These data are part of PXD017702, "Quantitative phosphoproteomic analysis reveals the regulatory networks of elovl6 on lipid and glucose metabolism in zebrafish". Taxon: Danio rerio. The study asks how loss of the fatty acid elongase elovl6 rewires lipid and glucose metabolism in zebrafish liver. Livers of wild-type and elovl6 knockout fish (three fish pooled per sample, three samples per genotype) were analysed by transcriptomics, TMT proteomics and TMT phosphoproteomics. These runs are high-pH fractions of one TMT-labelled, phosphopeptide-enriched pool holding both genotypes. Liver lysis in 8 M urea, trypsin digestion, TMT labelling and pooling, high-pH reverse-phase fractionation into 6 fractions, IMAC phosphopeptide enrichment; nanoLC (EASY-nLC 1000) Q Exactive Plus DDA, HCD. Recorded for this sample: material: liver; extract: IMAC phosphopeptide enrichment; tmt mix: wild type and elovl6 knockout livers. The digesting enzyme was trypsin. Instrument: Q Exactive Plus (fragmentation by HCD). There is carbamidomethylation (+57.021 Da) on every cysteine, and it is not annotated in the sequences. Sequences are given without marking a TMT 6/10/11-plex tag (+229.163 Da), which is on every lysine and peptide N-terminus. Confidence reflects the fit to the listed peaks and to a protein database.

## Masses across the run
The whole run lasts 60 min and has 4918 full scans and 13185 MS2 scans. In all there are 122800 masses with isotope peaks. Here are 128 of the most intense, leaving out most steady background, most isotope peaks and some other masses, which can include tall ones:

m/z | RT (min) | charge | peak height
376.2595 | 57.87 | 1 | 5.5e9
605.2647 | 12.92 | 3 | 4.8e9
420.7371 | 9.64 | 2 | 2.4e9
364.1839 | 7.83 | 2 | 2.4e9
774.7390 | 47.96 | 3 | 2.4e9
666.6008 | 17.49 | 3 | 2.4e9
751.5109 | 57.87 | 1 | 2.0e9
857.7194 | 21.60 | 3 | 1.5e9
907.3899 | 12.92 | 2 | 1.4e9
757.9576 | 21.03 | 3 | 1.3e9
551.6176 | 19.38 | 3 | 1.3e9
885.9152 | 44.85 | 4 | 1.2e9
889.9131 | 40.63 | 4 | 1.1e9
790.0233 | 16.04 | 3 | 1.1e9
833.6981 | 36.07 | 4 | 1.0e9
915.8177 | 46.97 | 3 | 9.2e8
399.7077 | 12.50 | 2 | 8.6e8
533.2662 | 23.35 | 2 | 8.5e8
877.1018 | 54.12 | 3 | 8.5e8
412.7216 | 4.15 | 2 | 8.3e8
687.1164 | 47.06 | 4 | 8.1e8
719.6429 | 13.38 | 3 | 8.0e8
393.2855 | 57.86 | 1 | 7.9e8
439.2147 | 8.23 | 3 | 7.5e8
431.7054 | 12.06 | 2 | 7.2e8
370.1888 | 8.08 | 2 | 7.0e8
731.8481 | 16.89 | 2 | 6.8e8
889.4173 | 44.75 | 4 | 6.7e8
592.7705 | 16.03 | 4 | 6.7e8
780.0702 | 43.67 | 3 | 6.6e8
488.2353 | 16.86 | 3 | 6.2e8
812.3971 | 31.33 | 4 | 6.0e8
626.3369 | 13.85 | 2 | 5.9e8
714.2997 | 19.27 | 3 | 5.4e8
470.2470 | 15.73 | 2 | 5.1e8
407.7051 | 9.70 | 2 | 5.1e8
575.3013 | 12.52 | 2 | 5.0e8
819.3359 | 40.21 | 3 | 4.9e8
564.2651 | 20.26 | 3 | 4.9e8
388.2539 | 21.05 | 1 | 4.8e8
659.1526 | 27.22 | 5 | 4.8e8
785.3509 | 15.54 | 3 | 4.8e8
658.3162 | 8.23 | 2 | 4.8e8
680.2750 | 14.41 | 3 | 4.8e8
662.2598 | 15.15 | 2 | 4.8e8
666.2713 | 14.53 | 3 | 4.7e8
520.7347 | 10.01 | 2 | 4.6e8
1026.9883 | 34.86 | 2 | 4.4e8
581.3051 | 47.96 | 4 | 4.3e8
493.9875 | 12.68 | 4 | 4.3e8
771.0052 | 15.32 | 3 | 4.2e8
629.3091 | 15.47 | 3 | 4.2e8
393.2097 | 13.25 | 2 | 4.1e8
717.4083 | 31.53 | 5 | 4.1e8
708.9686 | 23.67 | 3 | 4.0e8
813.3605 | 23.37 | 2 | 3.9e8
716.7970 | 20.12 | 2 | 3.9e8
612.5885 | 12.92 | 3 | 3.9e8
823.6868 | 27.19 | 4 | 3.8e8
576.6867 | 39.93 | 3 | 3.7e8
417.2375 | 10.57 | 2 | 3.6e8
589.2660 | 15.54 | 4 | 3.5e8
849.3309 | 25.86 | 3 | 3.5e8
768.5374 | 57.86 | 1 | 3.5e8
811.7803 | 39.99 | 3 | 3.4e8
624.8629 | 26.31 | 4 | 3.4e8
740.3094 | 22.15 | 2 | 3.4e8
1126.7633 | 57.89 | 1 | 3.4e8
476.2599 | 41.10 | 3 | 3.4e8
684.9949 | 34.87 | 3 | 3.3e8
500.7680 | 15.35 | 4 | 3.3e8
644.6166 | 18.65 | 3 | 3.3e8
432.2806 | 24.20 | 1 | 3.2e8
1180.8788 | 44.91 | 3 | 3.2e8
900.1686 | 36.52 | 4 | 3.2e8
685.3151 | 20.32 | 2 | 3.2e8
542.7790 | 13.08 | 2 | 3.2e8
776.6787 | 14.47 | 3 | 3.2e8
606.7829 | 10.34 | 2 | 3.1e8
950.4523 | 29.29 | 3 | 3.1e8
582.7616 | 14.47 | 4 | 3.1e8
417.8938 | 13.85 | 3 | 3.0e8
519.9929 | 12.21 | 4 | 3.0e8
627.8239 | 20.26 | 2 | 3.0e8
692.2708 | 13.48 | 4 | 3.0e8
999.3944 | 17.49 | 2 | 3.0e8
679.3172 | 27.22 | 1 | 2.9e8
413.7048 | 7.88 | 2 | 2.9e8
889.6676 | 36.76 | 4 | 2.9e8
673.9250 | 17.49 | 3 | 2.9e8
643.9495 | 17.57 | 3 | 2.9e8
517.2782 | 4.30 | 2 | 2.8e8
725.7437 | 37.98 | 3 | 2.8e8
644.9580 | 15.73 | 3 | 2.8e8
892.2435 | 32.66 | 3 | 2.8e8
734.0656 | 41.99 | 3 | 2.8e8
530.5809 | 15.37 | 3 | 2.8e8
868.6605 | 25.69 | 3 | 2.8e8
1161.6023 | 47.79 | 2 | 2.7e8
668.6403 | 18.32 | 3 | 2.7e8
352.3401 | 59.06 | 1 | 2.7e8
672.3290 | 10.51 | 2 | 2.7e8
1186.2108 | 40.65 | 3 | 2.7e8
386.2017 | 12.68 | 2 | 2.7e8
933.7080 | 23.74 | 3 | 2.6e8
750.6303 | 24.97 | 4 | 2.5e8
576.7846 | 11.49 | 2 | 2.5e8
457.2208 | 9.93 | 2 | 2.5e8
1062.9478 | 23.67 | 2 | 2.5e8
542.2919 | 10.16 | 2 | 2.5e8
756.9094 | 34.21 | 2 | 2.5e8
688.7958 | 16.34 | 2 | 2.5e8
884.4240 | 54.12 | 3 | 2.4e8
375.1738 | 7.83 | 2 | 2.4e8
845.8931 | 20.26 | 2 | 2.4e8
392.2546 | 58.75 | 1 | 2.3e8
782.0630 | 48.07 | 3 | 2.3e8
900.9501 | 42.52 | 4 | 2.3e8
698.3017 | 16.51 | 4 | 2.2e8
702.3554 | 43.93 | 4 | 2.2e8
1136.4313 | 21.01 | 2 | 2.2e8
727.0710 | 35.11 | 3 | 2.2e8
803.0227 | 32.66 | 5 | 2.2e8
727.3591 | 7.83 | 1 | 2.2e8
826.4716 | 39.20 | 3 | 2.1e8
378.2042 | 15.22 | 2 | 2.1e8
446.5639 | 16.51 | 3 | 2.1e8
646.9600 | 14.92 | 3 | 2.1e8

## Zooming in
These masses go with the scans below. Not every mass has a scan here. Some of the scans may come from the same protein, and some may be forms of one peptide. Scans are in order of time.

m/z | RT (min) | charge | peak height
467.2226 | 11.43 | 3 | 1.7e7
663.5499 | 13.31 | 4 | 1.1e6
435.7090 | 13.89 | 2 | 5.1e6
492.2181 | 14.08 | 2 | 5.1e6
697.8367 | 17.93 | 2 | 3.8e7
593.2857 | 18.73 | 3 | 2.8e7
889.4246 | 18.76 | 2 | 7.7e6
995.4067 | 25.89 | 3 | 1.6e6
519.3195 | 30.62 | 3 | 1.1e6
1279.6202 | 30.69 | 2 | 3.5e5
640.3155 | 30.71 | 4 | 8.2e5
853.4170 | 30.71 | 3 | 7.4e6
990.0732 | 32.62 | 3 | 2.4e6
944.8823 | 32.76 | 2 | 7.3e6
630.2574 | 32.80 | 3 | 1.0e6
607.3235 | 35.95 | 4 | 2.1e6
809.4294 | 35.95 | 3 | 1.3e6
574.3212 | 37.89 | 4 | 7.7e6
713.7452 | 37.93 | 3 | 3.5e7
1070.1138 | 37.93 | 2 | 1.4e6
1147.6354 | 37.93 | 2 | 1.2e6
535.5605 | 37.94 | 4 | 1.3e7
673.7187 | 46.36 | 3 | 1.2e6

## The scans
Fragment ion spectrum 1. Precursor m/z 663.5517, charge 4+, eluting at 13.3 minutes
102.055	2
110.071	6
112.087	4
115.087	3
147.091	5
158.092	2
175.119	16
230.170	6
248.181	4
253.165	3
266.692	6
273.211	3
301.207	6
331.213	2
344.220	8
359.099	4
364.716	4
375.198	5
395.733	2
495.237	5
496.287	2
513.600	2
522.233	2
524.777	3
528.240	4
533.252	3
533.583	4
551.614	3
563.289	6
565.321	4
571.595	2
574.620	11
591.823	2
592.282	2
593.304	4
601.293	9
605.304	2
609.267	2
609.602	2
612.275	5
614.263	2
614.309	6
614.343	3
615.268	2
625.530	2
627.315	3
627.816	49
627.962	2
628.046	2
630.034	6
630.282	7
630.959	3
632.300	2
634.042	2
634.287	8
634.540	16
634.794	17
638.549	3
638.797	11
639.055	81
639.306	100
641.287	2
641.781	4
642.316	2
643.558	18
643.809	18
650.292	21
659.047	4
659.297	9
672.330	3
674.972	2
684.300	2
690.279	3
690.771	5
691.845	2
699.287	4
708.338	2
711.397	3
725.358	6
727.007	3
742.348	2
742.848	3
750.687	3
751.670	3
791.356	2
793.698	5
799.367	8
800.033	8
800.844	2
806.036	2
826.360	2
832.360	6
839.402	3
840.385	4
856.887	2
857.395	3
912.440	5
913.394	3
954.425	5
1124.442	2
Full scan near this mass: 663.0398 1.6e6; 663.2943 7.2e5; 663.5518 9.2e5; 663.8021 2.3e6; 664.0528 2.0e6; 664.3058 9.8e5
Possible sequences:
  APSSRPQGEDQRNS(ph)CAPEAER | confident
Source protein: Phosphatase and actin regulator 4 (phactr4a, A0AB13A991)
Labelled peaks:
102.055,Imm-E
112.087,Imm-R-NH3
158.092,y1-NH3
175.119,y1
230.170,whole tag
273.211,a1
301.207,b1
364.716,b5^2+
375.198,y3
513.600,b12^3+
551.614,b13^3+
601.293,y5
627.816,b10^2+
639.055,precursor-H3PO4^4+
639.306,precursor-H3PO4^4+ iso1
650.292,y11-H3PO4^2+
659.047,precursor-H2O^4+
659.297,precursor-NH3^4+
672.330,y6
684.300,b16^3+
690.279,y11-H2O^2+
690.771,y11-NH3^2+
691.845,b11^2+
699.287,y11^2+
711.397,b5-NH3
800.844,y14-H3PO4^2+
826.360,b20^3+
832.360,y7
913.394,y16-H3PO4^2+

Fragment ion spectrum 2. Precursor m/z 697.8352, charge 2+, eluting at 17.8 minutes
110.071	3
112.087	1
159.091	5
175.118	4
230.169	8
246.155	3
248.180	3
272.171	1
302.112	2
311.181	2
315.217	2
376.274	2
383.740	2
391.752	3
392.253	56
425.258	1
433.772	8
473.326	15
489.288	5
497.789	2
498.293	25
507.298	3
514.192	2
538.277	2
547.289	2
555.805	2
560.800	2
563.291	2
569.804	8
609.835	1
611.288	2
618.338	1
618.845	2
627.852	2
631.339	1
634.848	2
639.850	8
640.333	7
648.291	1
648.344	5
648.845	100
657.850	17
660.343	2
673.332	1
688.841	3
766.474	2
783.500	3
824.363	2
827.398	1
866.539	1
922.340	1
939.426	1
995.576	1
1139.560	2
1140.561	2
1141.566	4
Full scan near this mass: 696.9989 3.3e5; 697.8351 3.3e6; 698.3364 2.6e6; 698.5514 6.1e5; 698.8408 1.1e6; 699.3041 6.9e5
Possible sequences: unknown

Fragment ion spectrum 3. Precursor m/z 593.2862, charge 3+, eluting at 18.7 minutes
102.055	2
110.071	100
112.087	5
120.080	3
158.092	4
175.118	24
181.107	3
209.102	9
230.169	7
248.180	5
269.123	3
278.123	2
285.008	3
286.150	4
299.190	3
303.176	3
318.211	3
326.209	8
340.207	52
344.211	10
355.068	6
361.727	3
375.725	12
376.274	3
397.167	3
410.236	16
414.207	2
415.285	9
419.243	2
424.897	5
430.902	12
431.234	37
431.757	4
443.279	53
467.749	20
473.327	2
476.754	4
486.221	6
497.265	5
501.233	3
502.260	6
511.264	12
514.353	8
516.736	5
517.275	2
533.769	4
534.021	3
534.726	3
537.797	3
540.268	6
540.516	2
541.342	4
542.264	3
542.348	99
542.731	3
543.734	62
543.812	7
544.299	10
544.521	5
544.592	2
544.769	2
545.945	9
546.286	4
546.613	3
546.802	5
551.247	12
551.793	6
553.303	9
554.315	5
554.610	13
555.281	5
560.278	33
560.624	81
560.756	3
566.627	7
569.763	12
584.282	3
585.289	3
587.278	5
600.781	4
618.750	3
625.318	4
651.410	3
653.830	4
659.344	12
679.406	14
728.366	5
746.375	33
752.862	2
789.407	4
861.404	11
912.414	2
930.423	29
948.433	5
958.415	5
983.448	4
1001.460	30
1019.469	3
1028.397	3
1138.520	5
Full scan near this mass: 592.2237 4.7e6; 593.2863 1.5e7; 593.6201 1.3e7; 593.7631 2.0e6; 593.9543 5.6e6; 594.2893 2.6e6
Possible sequences:
  NVVHAS(ph)DSVEGAQR | confident
Source protein: Nucleoside diphosphate kinase (nme4, A0AB40E4T4)
Labelled peaks:
102.055,Imm-E
110.071,Imm-H
112.087,Imm-R-NH3
158.092,y1-NH3
175.118,y1
181.107,internal-HA-CO
209.102,internal-HA
230.169,whole tag
286.150,y2-NH3
303.176,y2
340.207,b4^2+
344.211,b1
375.725,b5^2+
410.236,b6-H3PO4^2+
414.207,y4-NH3
415.285,a2
431.234,y4
443.279,b2
467.749,b7-H3PO4^2+
501.233,y10-H3PO4^2+
511.264,b8-H3PO4^2+
514.353,a3
516.736,b7^2+
542.264,y5-H2O
542.348,b3
551.247,b8-H2O^2+
560.278,y5
560.624,precursor-H3PO4^3+
569.763,y11-H3PO4^2+
587.278,precursor-H2O^3+
600.781,b9-H2O^2+
618.750,y11^2+
625.318,b10-H3PO4^2+
651.410,a4
653.830,b11-H3PO4^2+
659.344,y6
679.406,b4
728.366,y7-H2O
746.375,y7
861.404,y8
930.423,y9-H3PO4
1001.460,y10-H3PO4
1028.397,y9
1138.520,y11-H3PO4

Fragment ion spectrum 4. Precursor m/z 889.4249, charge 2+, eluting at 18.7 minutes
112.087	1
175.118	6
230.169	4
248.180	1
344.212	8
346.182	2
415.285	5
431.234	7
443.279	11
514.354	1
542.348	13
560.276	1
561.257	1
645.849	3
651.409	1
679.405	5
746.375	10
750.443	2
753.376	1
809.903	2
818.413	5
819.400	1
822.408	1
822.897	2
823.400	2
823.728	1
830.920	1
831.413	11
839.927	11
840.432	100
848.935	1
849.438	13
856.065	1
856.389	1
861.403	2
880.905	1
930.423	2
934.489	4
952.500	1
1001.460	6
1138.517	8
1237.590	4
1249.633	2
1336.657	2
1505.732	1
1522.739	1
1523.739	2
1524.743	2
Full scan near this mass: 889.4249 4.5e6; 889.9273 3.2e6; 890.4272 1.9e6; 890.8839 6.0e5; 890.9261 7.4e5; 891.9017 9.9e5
The same neutral mass as scan 3, in a different charge state and at about the same time. Recurring here: that scan's b2, b3, b4, y1, y4, y5, y7 and y8.
Possible sequences:
  NVVHAS(ph)DSVEGAQR | confident
Source protein: Nucleoside diphosphate kinase (nme4, A0AB40E4T4)
Labelled peaks:
112.087,Imm-R-NH3
175.118,y1
230.169,whole tag
344.212,b1
415.285,a2
431.234,y4
443.279,b2
514.354,a3
542.348,b3
560.276,y5
651.409,a4
679.405,b4
746.375,y7
750.443,b5
753.376,b13-H3PO4^2+
840.432,precursor-H3PO4^2+
861.403,y8
880.905,precursor-NH3^2+
930.423,y9-H3PO4
934.489,b7-H3PO4
1001.460,y10-H3PO4
1138.517,y11-H3PO4
1237.590,y12-H3PO4
1249.633,b10-H3PO4
1336.657,y13-H3PO4

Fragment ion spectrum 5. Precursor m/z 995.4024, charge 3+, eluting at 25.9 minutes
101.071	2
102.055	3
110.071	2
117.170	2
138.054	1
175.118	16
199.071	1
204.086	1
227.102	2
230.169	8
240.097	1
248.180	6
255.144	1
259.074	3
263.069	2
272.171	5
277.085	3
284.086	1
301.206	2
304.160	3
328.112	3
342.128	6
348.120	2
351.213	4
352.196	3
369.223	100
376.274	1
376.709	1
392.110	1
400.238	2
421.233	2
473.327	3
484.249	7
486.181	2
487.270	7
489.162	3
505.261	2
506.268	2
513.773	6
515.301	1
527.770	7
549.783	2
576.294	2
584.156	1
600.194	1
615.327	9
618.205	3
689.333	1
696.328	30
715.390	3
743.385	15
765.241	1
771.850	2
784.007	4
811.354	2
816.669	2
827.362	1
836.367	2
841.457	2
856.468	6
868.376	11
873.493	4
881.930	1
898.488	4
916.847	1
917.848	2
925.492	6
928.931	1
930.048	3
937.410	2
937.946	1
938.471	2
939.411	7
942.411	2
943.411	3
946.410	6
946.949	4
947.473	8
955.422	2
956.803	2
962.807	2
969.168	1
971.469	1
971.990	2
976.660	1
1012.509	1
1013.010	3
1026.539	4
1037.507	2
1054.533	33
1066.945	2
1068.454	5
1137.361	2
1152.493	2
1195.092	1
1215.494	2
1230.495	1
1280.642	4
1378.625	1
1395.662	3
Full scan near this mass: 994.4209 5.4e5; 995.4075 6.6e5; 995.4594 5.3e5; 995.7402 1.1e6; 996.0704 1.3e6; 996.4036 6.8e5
Possible sequences:
  AGEQQLS(ph)EPEDM(ox)EM(ox)EAGDPDDPPR | confident
Source protein: Ubiquitin carboxyl-terminal hydrolase 7 (usp7, F1QUS9)
Labelled peaks:
101.071,Imm-Q
102.055,Imm-E
175.118,y1
227.102,internal-EP
230.169,whole tag
255.144,y2-NH3
259.074,internal-M(ox)E-H2O
263.069,internal-DM(ox)
272.171,y2
277.085,internal-M(ox)E
301.206,b1
328.112,internal-DPD
342.128,internal-PED
348.120,internal-M(ox)EA
351.213,y3-H2O
352.196,y3-NH3
369.223,y3
392.110,internal-EDM(ox)
484.249,y4
487.270,b3
489.162,internal-PEDM(ox)
615.327,b4
618.205,internal-PEDM(ox)E
696.328,y6
715.390,a5
743.385,b5
765.241,internal-PEDM(ox)EM(ox)
811.354,y7
856.468,b6
868.376,y8
916.847,y16^2+
925.492,b7-H3PO4
939.411,y9
1054.533,b8-H3PO4
1068.454,y10
1215.494,y11
1395.662,b11-H3PO4

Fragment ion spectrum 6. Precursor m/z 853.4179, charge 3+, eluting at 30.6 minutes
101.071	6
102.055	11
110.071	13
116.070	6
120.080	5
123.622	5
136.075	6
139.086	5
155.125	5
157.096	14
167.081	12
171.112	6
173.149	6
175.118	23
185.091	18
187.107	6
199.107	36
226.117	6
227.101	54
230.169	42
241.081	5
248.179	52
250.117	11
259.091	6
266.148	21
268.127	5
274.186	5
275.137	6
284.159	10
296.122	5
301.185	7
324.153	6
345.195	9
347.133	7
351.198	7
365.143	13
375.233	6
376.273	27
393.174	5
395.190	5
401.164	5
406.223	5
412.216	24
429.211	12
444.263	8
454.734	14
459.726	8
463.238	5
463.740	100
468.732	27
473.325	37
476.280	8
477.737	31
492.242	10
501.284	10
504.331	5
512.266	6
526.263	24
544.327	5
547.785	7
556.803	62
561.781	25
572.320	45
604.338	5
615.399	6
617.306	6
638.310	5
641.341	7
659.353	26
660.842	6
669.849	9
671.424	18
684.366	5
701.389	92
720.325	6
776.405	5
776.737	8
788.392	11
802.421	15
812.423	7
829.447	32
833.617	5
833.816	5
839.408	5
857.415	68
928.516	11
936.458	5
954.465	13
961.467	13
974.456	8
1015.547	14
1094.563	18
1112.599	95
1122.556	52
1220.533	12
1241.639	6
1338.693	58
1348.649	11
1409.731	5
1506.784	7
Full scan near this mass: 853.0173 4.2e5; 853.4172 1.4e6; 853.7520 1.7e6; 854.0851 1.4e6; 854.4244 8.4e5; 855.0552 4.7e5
Possible sequences:
  DVGASES(ph)PPAPEPSVQPQTTVR | confident
Source protein: Zinc finger CCCH domain-containing protein 11A (zc3h11a, A0ACD6B699)
Labelled peaks:
101.071,Imm-Q
102.055,Imm-E
157.096,internal-VG
167.081,internal-PS-H2O
175.118,y1
185.091,internal-PS
187.107,internal-SV
199.107,internal-PE-CO
226.117,internal-QP
227.101,internal-PE
230.169,whole tag
266.148,internal-PPA
274.186,y2
284.159,internal-PSV
324.153,internal-PEP
345.195,b1
351.198,y6^2+
375.233,y3
395.190,internal-PAPE
406.223,y7-H2O^2+
412.216,internal-PSVQ
444.263,b2
476.280,y4
492.242,internal-PPAPE
501.284,b3
544.327,a4
556.803,y10^2+
572.320,b4
604.338,y5
638.310,internal-PEPSVQ
641.341,b5-H2O
659.353,b5
660.842,y12-H2O^2+
669.849,y12^2+
684.366,y6-NH3
701.389,y6
788.392,b6
802.421,y15^2+
812.423,y7-NH3
829.447,y7
857.415,b7-H3PO4
928.516,y8
954.465,b8-H3PO4
1015.547,y9
1112.599,y10
1122.556,b10-H3PO4
1220.533,b10
1241.639,y11
1338.693,y12
1348.649,b12-H3PO4
1409.731,y13
1506.784,y14

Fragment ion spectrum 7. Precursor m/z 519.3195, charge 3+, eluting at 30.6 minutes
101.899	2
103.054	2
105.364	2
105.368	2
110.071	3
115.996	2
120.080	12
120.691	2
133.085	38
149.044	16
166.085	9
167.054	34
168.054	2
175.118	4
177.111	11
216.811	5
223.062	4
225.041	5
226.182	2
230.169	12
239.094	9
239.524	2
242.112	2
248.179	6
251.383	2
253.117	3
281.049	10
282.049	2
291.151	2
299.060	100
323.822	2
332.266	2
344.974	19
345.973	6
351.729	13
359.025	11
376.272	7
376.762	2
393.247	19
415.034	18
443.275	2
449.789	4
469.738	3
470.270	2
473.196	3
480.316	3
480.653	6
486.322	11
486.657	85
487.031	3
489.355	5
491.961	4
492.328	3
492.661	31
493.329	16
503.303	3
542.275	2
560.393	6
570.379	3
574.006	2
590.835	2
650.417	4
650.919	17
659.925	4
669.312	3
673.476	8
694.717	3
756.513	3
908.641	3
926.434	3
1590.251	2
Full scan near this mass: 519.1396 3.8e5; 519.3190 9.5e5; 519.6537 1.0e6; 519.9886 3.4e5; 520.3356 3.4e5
Possible sequences:
  KDT(ph)LALK | probable
Source protein: Phosphatase and actin regulator 4 (phactr4a, A0AB13A991) (or a close relative)
Labelled peaks:
230.169,whole tag
351.729,b2^2+
376.272,y1
393.247,b3-H3PO4^2+
449.789,b4-H3PO4^2+
486.657,precursor-H3PO4^3+
489.355,y2
560.393,y3
590.835,b6^2+
673.476,y4
756.513,y5-H3PO4

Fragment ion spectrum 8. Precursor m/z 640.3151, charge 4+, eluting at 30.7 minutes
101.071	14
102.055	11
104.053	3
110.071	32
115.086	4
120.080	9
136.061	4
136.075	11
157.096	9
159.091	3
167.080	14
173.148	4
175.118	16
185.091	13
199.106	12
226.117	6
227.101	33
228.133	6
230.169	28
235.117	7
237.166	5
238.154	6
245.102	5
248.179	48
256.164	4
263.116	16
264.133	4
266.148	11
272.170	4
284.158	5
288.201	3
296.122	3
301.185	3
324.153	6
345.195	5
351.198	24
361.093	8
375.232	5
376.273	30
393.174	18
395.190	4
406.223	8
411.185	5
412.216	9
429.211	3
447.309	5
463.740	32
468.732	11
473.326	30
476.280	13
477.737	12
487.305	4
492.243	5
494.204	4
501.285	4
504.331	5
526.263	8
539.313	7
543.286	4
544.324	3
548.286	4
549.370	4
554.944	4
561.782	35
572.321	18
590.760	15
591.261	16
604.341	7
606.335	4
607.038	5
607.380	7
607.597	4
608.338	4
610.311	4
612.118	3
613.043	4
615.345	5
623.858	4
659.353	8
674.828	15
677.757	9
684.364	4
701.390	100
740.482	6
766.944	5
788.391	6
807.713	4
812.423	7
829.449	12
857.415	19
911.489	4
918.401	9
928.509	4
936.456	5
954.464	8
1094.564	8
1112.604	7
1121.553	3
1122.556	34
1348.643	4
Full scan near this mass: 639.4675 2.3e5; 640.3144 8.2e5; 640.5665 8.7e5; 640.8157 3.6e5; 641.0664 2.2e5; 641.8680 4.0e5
The same neutral mass as scan 6, at another charge and at about the same time. Recurring here: that scan's y3, y4, y5, y6, y6^2+, y7, y8 and y10.
Possible sequences:
  DVGASES(ph)PPAPEPSVQPQTTVR | confident
Source protein: Zinc finger CCCH domain-containing protein 11A (zc3h11a, A0ACD6B699)
Labelled peaks:
101.071,Imm-Q
102.055,Imm-E
175.118,y1
228.133,internal-VGA
230.169,whole tag
266.148,internal-PPA
284.158,internal-PSV
324.153,internal-PEP
345.195,b1
351.198,y6^2+
375.232,y3
395.190,internal-PAPE
406.223,y7-H2O^2+
411.185,internal-PEPS
412.216,internal-PSVQ
476.280,y4
492.243,internal-PPAPE
501.285,b3
544.324,a4
548.286,y10-NH3^2+
572.321,b4
604.341,y5
659.353,b5
684.364,y6-NH3
701.390,y6
788.391,b6
812.423,y7-NH3
829.449,y7
857.415,b7-H3PO4
911.489,y8-NH3
928.509,y8
954.464,b8-H3PO4
1112.604,y10
1122.556,b10-H3PO4
1348.643,b12-H3PO4

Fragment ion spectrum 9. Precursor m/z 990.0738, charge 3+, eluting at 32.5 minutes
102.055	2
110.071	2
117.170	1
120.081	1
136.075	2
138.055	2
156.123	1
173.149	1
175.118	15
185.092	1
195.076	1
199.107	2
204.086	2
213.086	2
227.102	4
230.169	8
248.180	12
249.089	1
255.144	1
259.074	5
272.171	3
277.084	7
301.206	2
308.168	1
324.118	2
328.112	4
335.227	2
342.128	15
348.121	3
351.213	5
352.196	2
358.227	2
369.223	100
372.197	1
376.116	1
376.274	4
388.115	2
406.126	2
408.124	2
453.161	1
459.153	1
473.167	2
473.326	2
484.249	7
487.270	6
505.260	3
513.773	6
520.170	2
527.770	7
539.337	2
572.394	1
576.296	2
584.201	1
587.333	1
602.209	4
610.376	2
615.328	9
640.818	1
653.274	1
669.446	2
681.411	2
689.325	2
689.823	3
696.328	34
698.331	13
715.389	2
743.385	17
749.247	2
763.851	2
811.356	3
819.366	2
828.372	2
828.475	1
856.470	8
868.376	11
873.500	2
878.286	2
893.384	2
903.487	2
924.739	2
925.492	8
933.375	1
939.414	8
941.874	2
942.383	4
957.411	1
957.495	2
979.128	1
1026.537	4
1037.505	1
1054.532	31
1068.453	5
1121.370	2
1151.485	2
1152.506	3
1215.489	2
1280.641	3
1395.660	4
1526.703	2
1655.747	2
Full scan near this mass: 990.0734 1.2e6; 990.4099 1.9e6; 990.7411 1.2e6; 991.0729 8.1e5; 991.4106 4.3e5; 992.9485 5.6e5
Against scan 5, the neutral mass is about 15.99 Da lighter. The peaks in common include scan 5's y3, y4, y6, y7, y8, y9, y10 and y11.
Possible sequences:
  AGEQQLS(ph)EPEDMEM(ox)EAGDPDDPPR | confident
Source protein: Ubiquitin carboxyl-terminal hydrolase 7 (usp7, F1QUS9)
Labelled peaks:
102.055,Imm-E
175.118,y1
185.092,internal-DP-CO
199.107,internal-EP-CO
213.086,internal-DP
227.102,internal-EP
230.169,whole tag
249.089,internal-EM(ox)-CO
255.144,y2-NH3
259.074,internal-EM(ox)-H2O
272.171,y2
277.084,internal-EM(ox)
301.206,b1
324.118,internal-PED-H2O
328.112,internal-DPD
342.128,internal-PED
348.121,internal-M(ox)EA
351.213,y3-H2O
352.196,y3-NH3
358.227,b2
369.223,y3
376.116,internal-EDM
388.115,internal-EM(ox)E-H2O
406.126,internal-EM(ox)E
408.124,internal-MEM(ox)
473.167,internal-PEDM
484.249,y4
487.270,b3
587.333,a4
602.209,internal-PEDME
615.328,b4
696.328,y6
715.389,a5
743.385,b5
749.247,internal-PEDMEM(ox)
811.356,y7
828.475,a6
856.470,b6
868.376,y8
925.492,b7-H3PO4
939.414,y9
957.411,precursor-H3PO4^3+
1054.532,b8-H3PO4
1068.453,y10
1151.485,y11-CH4SO
1152.506,b8
1215.489,y11
1395.660,b11-H3PO4
1526.703,b12-H3PO4
1655.747,b13-H3PO4

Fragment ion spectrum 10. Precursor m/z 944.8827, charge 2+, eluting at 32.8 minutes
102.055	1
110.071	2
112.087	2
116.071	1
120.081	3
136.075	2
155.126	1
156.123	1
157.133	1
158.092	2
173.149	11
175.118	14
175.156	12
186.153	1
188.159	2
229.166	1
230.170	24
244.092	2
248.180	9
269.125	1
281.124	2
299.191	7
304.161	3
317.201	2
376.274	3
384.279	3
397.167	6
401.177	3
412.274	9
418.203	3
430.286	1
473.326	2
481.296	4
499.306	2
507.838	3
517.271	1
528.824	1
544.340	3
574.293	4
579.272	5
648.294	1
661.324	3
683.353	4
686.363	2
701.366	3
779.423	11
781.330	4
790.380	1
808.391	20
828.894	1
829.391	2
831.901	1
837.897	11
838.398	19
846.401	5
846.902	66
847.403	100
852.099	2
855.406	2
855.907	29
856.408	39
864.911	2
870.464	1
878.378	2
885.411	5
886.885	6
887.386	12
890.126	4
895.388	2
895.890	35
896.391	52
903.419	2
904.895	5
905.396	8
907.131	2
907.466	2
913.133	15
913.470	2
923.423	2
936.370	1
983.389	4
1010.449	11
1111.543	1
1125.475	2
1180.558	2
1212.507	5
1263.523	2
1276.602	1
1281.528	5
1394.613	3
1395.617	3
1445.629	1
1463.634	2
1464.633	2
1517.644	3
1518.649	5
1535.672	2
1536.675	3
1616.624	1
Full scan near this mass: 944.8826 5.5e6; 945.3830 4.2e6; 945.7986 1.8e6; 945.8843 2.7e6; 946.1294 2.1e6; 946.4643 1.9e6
Possible sequences:
  S(ph)LS(ph)SDSDFSGVNER | probable
  S(ph)LSS(ph)DSDFSGVNER | unlikely
Same sequence; the site is what is uncertain.
Source protein: Nucleoside diphosphate kinase (nme4, A0AB40E4T4)
Labelled peaks, taking the likeliest candidate:
102.055,Imm-E
112.087,Imm-R-NH3
120.081,Imm-F
158.092,y1-NH3
175.118,y1
230.170,whole tag
304.161,y2
397.167,b1
401.177,y3-NH3
412.274,b2-H3PO4
418.203,y3
517.271,y4
574.293,y5
579.272,b3-H3PO4
661.324,y6
781.330,b5-H3PO4
790.380,y7-H2O
808.391,y7
895.890,precursor-H3PO4^2+
896.391,precursor-H3PO4^2+ iso1
923.423,y8
936.370,precursor-NH3^2+
983.389,b7-H3PO4
1010.449,y9
1125.475,y10
1212.507,y11
1281.528,y12-H3PO4
1394.613,y13-H3PO4
1395.617,y13-H3PO4 iso1

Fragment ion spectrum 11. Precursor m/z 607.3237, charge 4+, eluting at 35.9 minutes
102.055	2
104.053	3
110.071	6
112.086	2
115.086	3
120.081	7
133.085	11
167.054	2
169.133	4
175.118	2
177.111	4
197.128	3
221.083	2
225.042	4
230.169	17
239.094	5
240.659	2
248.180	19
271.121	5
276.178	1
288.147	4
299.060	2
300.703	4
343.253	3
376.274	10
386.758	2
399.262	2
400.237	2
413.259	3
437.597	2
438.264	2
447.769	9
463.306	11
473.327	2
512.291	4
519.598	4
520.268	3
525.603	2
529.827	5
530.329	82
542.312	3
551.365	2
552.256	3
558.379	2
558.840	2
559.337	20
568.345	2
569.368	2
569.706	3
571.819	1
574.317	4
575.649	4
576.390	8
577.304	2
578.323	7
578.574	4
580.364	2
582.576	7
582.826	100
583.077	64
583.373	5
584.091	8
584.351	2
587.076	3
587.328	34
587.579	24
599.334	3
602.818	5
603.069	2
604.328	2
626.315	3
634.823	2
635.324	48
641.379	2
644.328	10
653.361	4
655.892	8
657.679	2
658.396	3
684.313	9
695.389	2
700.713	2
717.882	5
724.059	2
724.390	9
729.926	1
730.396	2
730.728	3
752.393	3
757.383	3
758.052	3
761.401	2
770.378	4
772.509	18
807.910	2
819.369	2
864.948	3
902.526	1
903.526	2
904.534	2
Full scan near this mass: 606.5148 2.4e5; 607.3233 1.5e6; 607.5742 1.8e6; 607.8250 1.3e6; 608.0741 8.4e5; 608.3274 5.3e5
Possible sequences:
  LTRPQS(ph)EMDMRPVLSK | confident
Source protein: Phosphatase and actin regulator 4 (phactr4a, A0AB13A991)
Labelled peaks:
102.055,Imm-E
104.053,Imm-M
112.086,Imm-R-NH3
169.133,internal-PV-CO
197.128,internal-PV
230.169,whole tag
288.147,internal-MR
300.703,b3^2+
343.253,b1
376.274,y1
386.758,y5^2+
413.259,b5^2+
447.769,b6-H3PO4^2+
463.306,y2
512.291,b7-H3PO4^2+
530.329,y7^2+
552.256,b11^3+
558.379,y3-H2O
576.390,y3
582.826,precursor-H3PO4^4+
583.077,precursor-H3PO4^4+ iso1
583.373,b3-NH3
602.818,precursor-H2O^4+
603.069,precursor-NH3^4+
635.324,b9-H3PO4^2+
653.361,y9^2+
684.313,b9^2+
717.882,y10^2+
752.393,y11-H3PO4^2+
772.509,y5
819.369,b11-NH3^2+
864.948,y13-H3PO4^2+

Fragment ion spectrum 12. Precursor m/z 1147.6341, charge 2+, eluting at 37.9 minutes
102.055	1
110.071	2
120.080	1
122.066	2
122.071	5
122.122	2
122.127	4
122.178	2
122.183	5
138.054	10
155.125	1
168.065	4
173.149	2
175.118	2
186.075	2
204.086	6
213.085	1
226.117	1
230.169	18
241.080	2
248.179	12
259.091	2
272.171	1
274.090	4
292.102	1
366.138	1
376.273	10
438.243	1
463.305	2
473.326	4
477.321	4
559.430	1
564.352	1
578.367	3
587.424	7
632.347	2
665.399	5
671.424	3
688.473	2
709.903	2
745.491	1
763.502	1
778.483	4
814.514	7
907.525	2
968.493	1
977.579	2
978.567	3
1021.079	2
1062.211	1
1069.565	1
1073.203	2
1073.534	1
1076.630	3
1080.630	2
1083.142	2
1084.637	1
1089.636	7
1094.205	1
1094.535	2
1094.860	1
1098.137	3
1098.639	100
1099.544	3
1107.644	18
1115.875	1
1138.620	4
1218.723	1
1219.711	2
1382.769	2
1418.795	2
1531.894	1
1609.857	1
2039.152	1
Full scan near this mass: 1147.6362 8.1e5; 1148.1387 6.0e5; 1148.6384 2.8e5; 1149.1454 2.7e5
Possible sequences:
  KTGS(ph)YGALAEISTTK | confident
Source protein: Protein phosphatase 1 regulatory subunit 12A (ppp1r12a, Q6DRG7)
Labelled peaks:
102.055,Imm-E
230.169,whole tag
376.273,y1
477.321,y2
559.430,a1
578.367,y3
587.424,b1
665.399,y4
688.473,b2
709.903,b10-H3PO4^2+
745.491,b3
778.483,y5
814.514,b4-H3PO4
907.525,y6
977.579,b5-H3PO4
978.567,y7
1098.639,precursor-H3PO4^2+
1138.620,precursor-H2O^2+
1218.723,b8-H3PO4
1219.711,y10
1382.769,y11
1418.795,b10-H3PO4
1609.857,y14-H3PO4

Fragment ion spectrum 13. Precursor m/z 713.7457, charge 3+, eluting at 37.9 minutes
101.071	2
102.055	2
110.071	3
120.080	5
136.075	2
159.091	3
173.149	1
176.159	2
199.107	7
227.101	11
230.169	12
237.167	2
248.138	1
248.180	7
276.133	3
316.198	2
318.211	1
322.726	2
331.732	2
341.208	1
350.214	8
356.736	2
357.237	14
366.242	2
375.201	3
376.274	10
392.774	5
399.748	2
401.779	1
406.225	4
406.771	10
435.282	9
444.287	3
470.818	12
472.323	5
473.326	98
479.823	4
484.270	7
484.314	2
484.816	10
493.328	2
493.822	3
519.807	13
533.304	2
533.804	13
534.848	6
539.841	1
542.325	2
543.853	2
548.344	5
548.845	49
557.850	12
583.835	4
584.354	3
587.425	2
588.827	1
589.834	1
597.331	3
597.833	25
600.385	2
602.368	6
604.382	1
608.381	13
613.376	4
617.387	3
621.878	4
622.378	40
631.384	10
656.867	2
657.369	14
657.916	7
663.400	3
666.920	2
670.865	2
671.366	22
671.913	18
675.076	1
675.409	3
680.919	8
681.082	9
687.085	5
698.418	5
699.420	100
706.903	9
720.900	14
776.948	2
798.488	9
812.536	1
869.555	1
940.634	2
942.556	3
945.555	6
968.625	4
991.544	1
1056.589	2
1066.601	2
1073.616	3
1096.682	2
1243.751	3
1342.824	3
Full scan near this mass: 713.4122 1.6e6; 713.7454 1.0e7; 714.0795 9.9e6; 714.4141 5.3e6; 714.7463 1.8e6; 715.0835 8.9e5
Possible sequences:
  KGS(ph)VGVQFVPEPK | confident
Source protein: Phosphatase and actin regulator 4 (phactr4a, A0AB13A991)
Labelled peaks:
101.071,Imm-Q
102.055,Imm-E
120.080,Imm-F
199.107,internal-PE-CO
227.101,internal-PE
230.169,whole tag
237.167,y2^2+
248.138,internal-QF-CO
276.133,internal-QF
322.726,b2^2+
341.208,y4-H2O^2+
350.214,y4^2+
357.237,b3-H3PO4^2+
375.201,internal-VQF
376.274,y1
399.748,y5^2+
406.225,b3^2+
406.771,b4-H3PO4^2+
435.282,b5-H3PO4^2+
473.326,y2
484.270,b5^2+
484.816,b6-H3PO4^2+
533.804,b6^2+
548.845,b7-H3PO4^2+
584.354,y3-H2O
587.425,b1
588.827,b7-H2O^2+
597.833,b7^2+
602.368,y3
622.378,b8-H3PO4^2+
671.366,b8^2+
671.913,b9-H3PO4^2+
681.082,precursor-H3PO4^3+
699.420,y4
720.900,b9^2+
798.488,y5
812.536,b4-H3PO4
869.555,b5-H3PO4
945.555,y6
968.625,b6-H3PO4
1056.589,y7-NH3
1066.601,b6
1073.616,y7
1096.682,b7-H3PO4
1243.751,b8-H3PO4
1342.824,b9-H3PO4

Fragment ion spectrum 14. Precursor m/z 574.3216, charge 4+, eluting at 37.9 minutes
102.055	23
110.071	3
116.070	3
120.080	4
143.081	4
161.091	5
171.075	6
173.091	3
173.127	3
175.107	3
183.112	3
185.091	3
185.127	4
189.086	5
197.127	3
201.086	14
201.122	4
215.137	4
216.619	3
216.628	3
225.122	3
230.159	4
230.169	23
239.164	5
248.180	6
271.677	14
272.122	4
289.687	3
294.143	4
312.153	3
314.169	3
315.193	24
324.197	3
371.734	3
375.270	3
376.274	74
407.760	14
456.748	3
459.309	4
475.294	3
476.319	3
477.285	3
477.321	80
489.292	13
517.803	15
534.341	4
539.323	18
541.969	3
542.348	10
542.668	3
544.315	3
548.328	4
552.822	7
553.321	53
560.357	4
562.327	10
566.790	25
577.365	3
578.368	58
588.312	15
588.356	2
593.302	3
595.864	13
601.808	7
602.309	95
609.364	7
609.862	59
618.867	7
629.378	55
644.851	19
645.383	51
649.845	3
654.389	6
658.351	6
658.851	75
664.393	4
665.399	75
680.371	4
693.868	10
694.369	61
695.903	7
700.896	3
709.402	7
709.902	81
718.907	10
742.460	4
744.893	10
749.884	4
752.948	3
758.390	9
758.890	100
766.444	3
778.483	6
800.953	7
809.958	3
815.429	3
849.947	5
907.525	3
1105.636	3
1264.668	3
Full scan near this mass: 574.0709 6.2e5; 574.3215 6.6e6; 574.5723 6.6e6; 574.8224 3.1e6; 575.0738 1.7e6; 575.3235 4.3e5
Same neutral mass as scan 12, in a different charge state and at about the same time. The peaks in common include that scan's y1, y2, y3, y4, y5 and y6.
Possible sequences:
  KTGS(ph)YGALAEISTTK | likely
  KT(ph)GSYGALAEISTTK | unlikely
Same sequence; the site is what is uncertain.
Source protein: Protein phosphatase 1 regulatory subunit 12A (ppp1r12a, Q6DRG7)
Labelled peaks, taking the likeliest candidate:
102.055,Imm-E
161.091,internal-ST-CO
171.075,internal-ST-H2O
173.091,internal-AE-CO
173.127,internal-IS-CO
183.112,internal-IS-H2O
185.127,internal-AL
189.086,internal-ST
201.086,internal-AE
201.122,internal-IS
230.159,y2-H2O^2+
230.169,whole tag
239.164,y2^2+
289.687,y3^2+
314.169,internal-LAE
324.197,y4-H2O^2+
376.274,y1
407.760,b4-H3PO4^2+
456.748,b4^2+
459.309,y2-H2O
477.321,y2
489.292,b5-H3PO4^2+
517.803,b6-H3PO4^2+
553.321,b7-H3PO4^2+
560.357,y3-H2O
566.790,b6^2+
578.368,y3
593.302,b7-H2O^2+
602.309,b7^2+
609.862,b8-H3PO4^2+
645.383,b9-H3PO4^2+
649.845,b8-H2O^2+
658.851,b8^2+
665.399,y4
694.369,b9^2+
709.902,b10-H3PO4^2+
749.884,b10-H2O^2+
758.890,b10^2+
766.444,b11-H3PO4^2+
778.483,y5
809.958,b12-H3PO4^2+
815.429,b11^2+
849.947,b12-H2O^2+
907.525,y6
1105.636,b7-H3PO4

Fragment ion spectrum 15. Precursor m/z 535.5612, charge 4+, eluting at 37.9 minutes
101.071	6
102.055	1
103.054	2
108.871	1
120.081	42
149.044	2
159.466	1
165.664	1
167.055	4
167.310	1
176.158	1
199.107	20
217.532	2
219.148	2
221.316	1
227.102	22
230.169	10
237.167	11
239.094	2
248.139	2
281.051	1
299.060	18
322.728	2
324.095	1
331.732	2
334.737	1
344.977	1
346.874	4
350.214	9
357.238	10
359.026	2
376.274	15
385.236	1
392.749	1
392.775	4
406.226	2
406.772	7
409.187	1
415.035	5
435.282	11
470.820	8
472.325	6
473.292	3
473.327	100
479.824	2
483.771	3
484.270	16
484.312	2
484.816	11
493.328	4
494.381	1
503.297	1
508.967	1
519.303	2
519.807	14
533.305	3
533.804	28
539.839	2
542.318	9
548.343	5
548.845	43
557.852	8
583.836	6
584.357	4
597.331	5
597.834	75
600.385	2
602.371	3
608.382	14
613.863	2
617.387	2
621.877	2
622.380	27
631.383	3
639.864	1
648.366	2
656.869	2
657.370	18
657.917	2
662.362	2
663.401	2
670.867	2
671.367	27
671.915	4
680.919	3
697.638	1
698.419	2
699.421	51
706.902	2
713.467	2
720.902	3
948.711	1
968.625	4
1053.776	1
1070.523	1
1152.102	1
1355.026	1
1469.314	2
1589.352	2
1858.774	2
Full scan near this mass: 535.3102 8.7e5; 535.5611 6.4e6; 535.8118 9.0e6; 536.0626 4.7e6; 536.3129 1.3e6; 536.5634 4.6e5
Same neutral mass as scan 13, at another charge and at about the same time. Shared peaks include that scan's b8^2+, b9^2+, y1, y2, y2^2+, y3, y4 and y4^2+.
Possible sequences:
  KGS(ph)VGVQFVPEPK | confident
Source protein: Phosphatase and actin regulator 4 (phactr4a, A0AB13A991)
Labelled peaks:
101.071,Imm-Q
102.055,Imm-E
120.081,Imm-F
199.107,internal-PE-CO
227.102,internal-PE
230.169,whole tag
237.167,y2^2+
322.728,b2^2+
324.095,internal-GS(ph)V
350.214,y4^2+
357.238,b3-H3PO4^2+
376.274,y1
406.226,b3^2+
406.772,b4-H3PO4^2+
435.282,b5-H3PO4^2+
473.327,y2
484.270,b5^2+
484.816,b6-H3PO4^2+
533.804,b6^2+
548.845,b7-H3PO4^2+
584.357,y3-H2O
597.834,b7^2+
602.371,y3
622.380,b8-H3PO4^2+
662.362,b8-H2O^2+
671.367,b8^2+
671.915,b9-H3PO4^2+
699.421,y4
713.467,b3-H3PO4
720.902,b9^2+
968.625,b6-H3PO4

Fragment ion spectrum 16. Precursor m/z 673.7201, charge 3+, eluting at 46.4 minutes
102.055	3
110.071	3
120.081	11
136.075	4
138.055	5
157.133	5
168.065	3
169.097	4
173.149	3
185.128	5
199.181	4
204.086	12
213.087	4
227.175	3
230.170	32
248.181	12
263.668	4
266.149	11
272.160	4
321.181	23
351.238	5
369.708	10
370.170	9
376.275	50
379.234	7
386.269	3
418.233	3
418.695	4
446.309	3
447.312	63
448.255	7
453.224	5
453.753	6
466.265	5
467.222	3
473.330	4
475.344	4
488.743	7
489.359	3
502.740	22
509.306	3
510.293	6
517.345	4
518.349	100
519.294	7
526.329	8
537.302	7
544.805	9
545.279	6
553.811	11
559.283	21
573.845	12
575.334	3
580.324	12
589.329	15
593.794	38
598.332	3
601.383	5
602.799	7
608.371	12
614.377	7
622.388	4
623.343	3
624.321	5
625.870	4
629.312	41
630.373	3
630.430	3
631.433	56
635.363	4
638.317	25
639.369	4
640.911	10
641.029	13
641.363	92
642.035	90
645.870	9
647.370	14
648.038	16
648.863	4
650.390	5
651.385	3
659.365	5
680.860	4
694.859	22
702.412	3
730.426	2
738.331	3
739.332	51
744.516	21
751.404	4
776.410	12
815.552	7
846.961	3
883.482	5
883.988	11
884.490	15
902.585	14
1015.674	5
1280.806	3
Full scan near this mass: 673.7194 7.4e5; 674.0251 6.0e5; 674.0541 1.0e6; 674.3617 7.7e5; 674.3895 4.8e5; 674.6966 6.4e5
Possible sequences:
  RAS(ph)DPPALSALLAAK | confident
Source protein: SUN domain-containing ossification factor-like isoform X1 (LOC141377515, A0AC58H7H0)
Labelled peaks:
157.133,internal-AL-CO
169.097,internal-PA
185.128,internal-AL
199.181,internal-LL-CO
213.087,internal-DP
227.175,internal-LL
230.170,whole tag
263.668,b3-H3PO4^2+
266.149,internal-PPA
272.160,internal-ALS
321.181,b4-H3PO4^2+
369.708,b5-H3PO4^2+
370.170,b4^2+
376.275,y1
379.234,internal-PPAL
386.269,b1
418.233,b6-H3PO4^2+
418.695,b5^2+
447.312,y2
453.753,b7-H3PO4^2+
466.265,internal-PPALS
467.222,b6^2+
502.740,b7^2+
510.293,b8-H3PO4^2+
518.349,y3
526.329,b3-H3PO4
537.302,internal-PPALSA
553.811,b9-H3PO4^2+
559.283,b8^2+
589.329,b10-H3PO4^2+
593.794,b9-H2O^2+
602.799,b9^2+
629.312,b10-H2O^2+
631.433,y4
638.317,b10^2+
640.911,y11^2+
645.870,b11-H3PO4^2+
694.859,b11^2+
702.412,b12-H3PO4^2+
739.332,b4
744.516,y5
751.404,b12^2+
815.552,y6
902.585,y7
1015.674,y8
1280.806,y11

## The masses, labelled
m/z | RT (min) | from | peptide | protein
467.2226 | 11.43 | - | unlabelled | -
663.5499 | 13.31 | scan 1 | APSSRPQGEDQRNS(ph)CAPEAER | phactr4a
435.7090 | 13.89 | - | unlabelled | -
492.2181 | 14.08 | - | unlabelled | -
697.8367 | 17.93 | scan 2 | unlabelled | -
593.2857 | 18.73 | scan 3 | NVVHAS(ph)DSVEGAQR | nme4
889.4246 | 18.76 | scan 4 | NVVHAS(ph)DSVEGAQR | nme4
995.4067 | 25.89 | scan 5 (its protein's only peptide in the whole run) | AGEQQLS(ph)EPEDM(ox)EM(ox)EAGDPDDPPR | usp7 (rests on one peptide)
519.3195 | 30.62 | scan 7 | KDT(ph)LALK | phactr4a (or a close relative)
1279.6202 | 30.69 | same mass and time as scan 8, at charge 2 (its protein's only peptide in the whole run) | DVGASES(ph)PPAPEPSVQPQTTVR | zc3h11a (rests on one peptide)
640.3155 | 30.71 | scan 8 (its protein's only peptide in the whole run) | DVGASES(ph)PPAPEPSVQPQTTVR | zc3h11a (rests on one peptide)
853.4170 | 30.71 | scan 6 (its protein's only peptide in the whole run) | DVGASES(ph)PPAPEPSVQPQTTVR | zc3h11a (rests on one peptide)
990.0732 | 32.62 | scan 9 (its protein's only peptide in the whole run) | AGEQQLS(ph)EPEDMEM(ox)EAGDPDDPPR | usp7 (rests on one peptide)
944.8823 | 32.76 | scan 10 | S(ph)LS(ph)SDSDFSGVNER (site uncertain) | nme4
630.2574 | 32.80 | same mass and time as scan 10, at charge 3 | S(ph)LS(ph)SDSDFSGVNER (site uncertain) | nme4
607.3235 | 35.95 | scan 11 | LTRPQS(ph)EMDMRPVLSK | phactr4a
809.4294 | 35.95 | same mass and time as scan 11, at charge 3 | LTRPQS(ph)EMDMRPVLSK | phactr4a
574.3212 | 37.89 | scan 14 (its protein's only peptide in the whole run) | KTGS(ph)YGALAEISTTK (site uncertain) | ppp1r12a (rests on one peptide)
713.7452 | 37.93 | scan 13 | KGS(ph)VGVQFVPEPK | phactr4a
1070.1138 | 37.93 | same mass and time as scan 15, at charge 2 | KGS(ph)VGVQFVPEPK | phactr4a
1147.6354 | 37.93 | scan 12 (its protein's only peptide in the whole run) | KTGS(ph)YGALAEISTTK | ppp1r12a (rests on one peptide)
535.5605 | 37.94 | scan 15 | KGS(ph)VGVQFVPEPK | phactr4a
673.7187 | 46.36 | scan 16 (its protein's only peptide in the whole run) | RAS(ph)DPPALSALLAAK | SUN domain-containing ossification factor-like isoform X1 (A0AC58H7H0) (rests on one peptide)

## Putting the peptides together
- Scans 1, 7, 11, 13 and 15: 4 peptides of Phosphatase and actin regulator 4 (phactr4a, A0AB13A991). These scans cover residues 134-154, 347-362, 397-409 and 898-904 of its 1056 residues. 1 of the peptides could also come from a close relative.
- Scans 3, 4 and 10: 2 peptides of Nucleoside diphosphate kinase (nme4, A0AB40E4T4). These scans cover residues 33-46 and 155-168 of its 193 residues.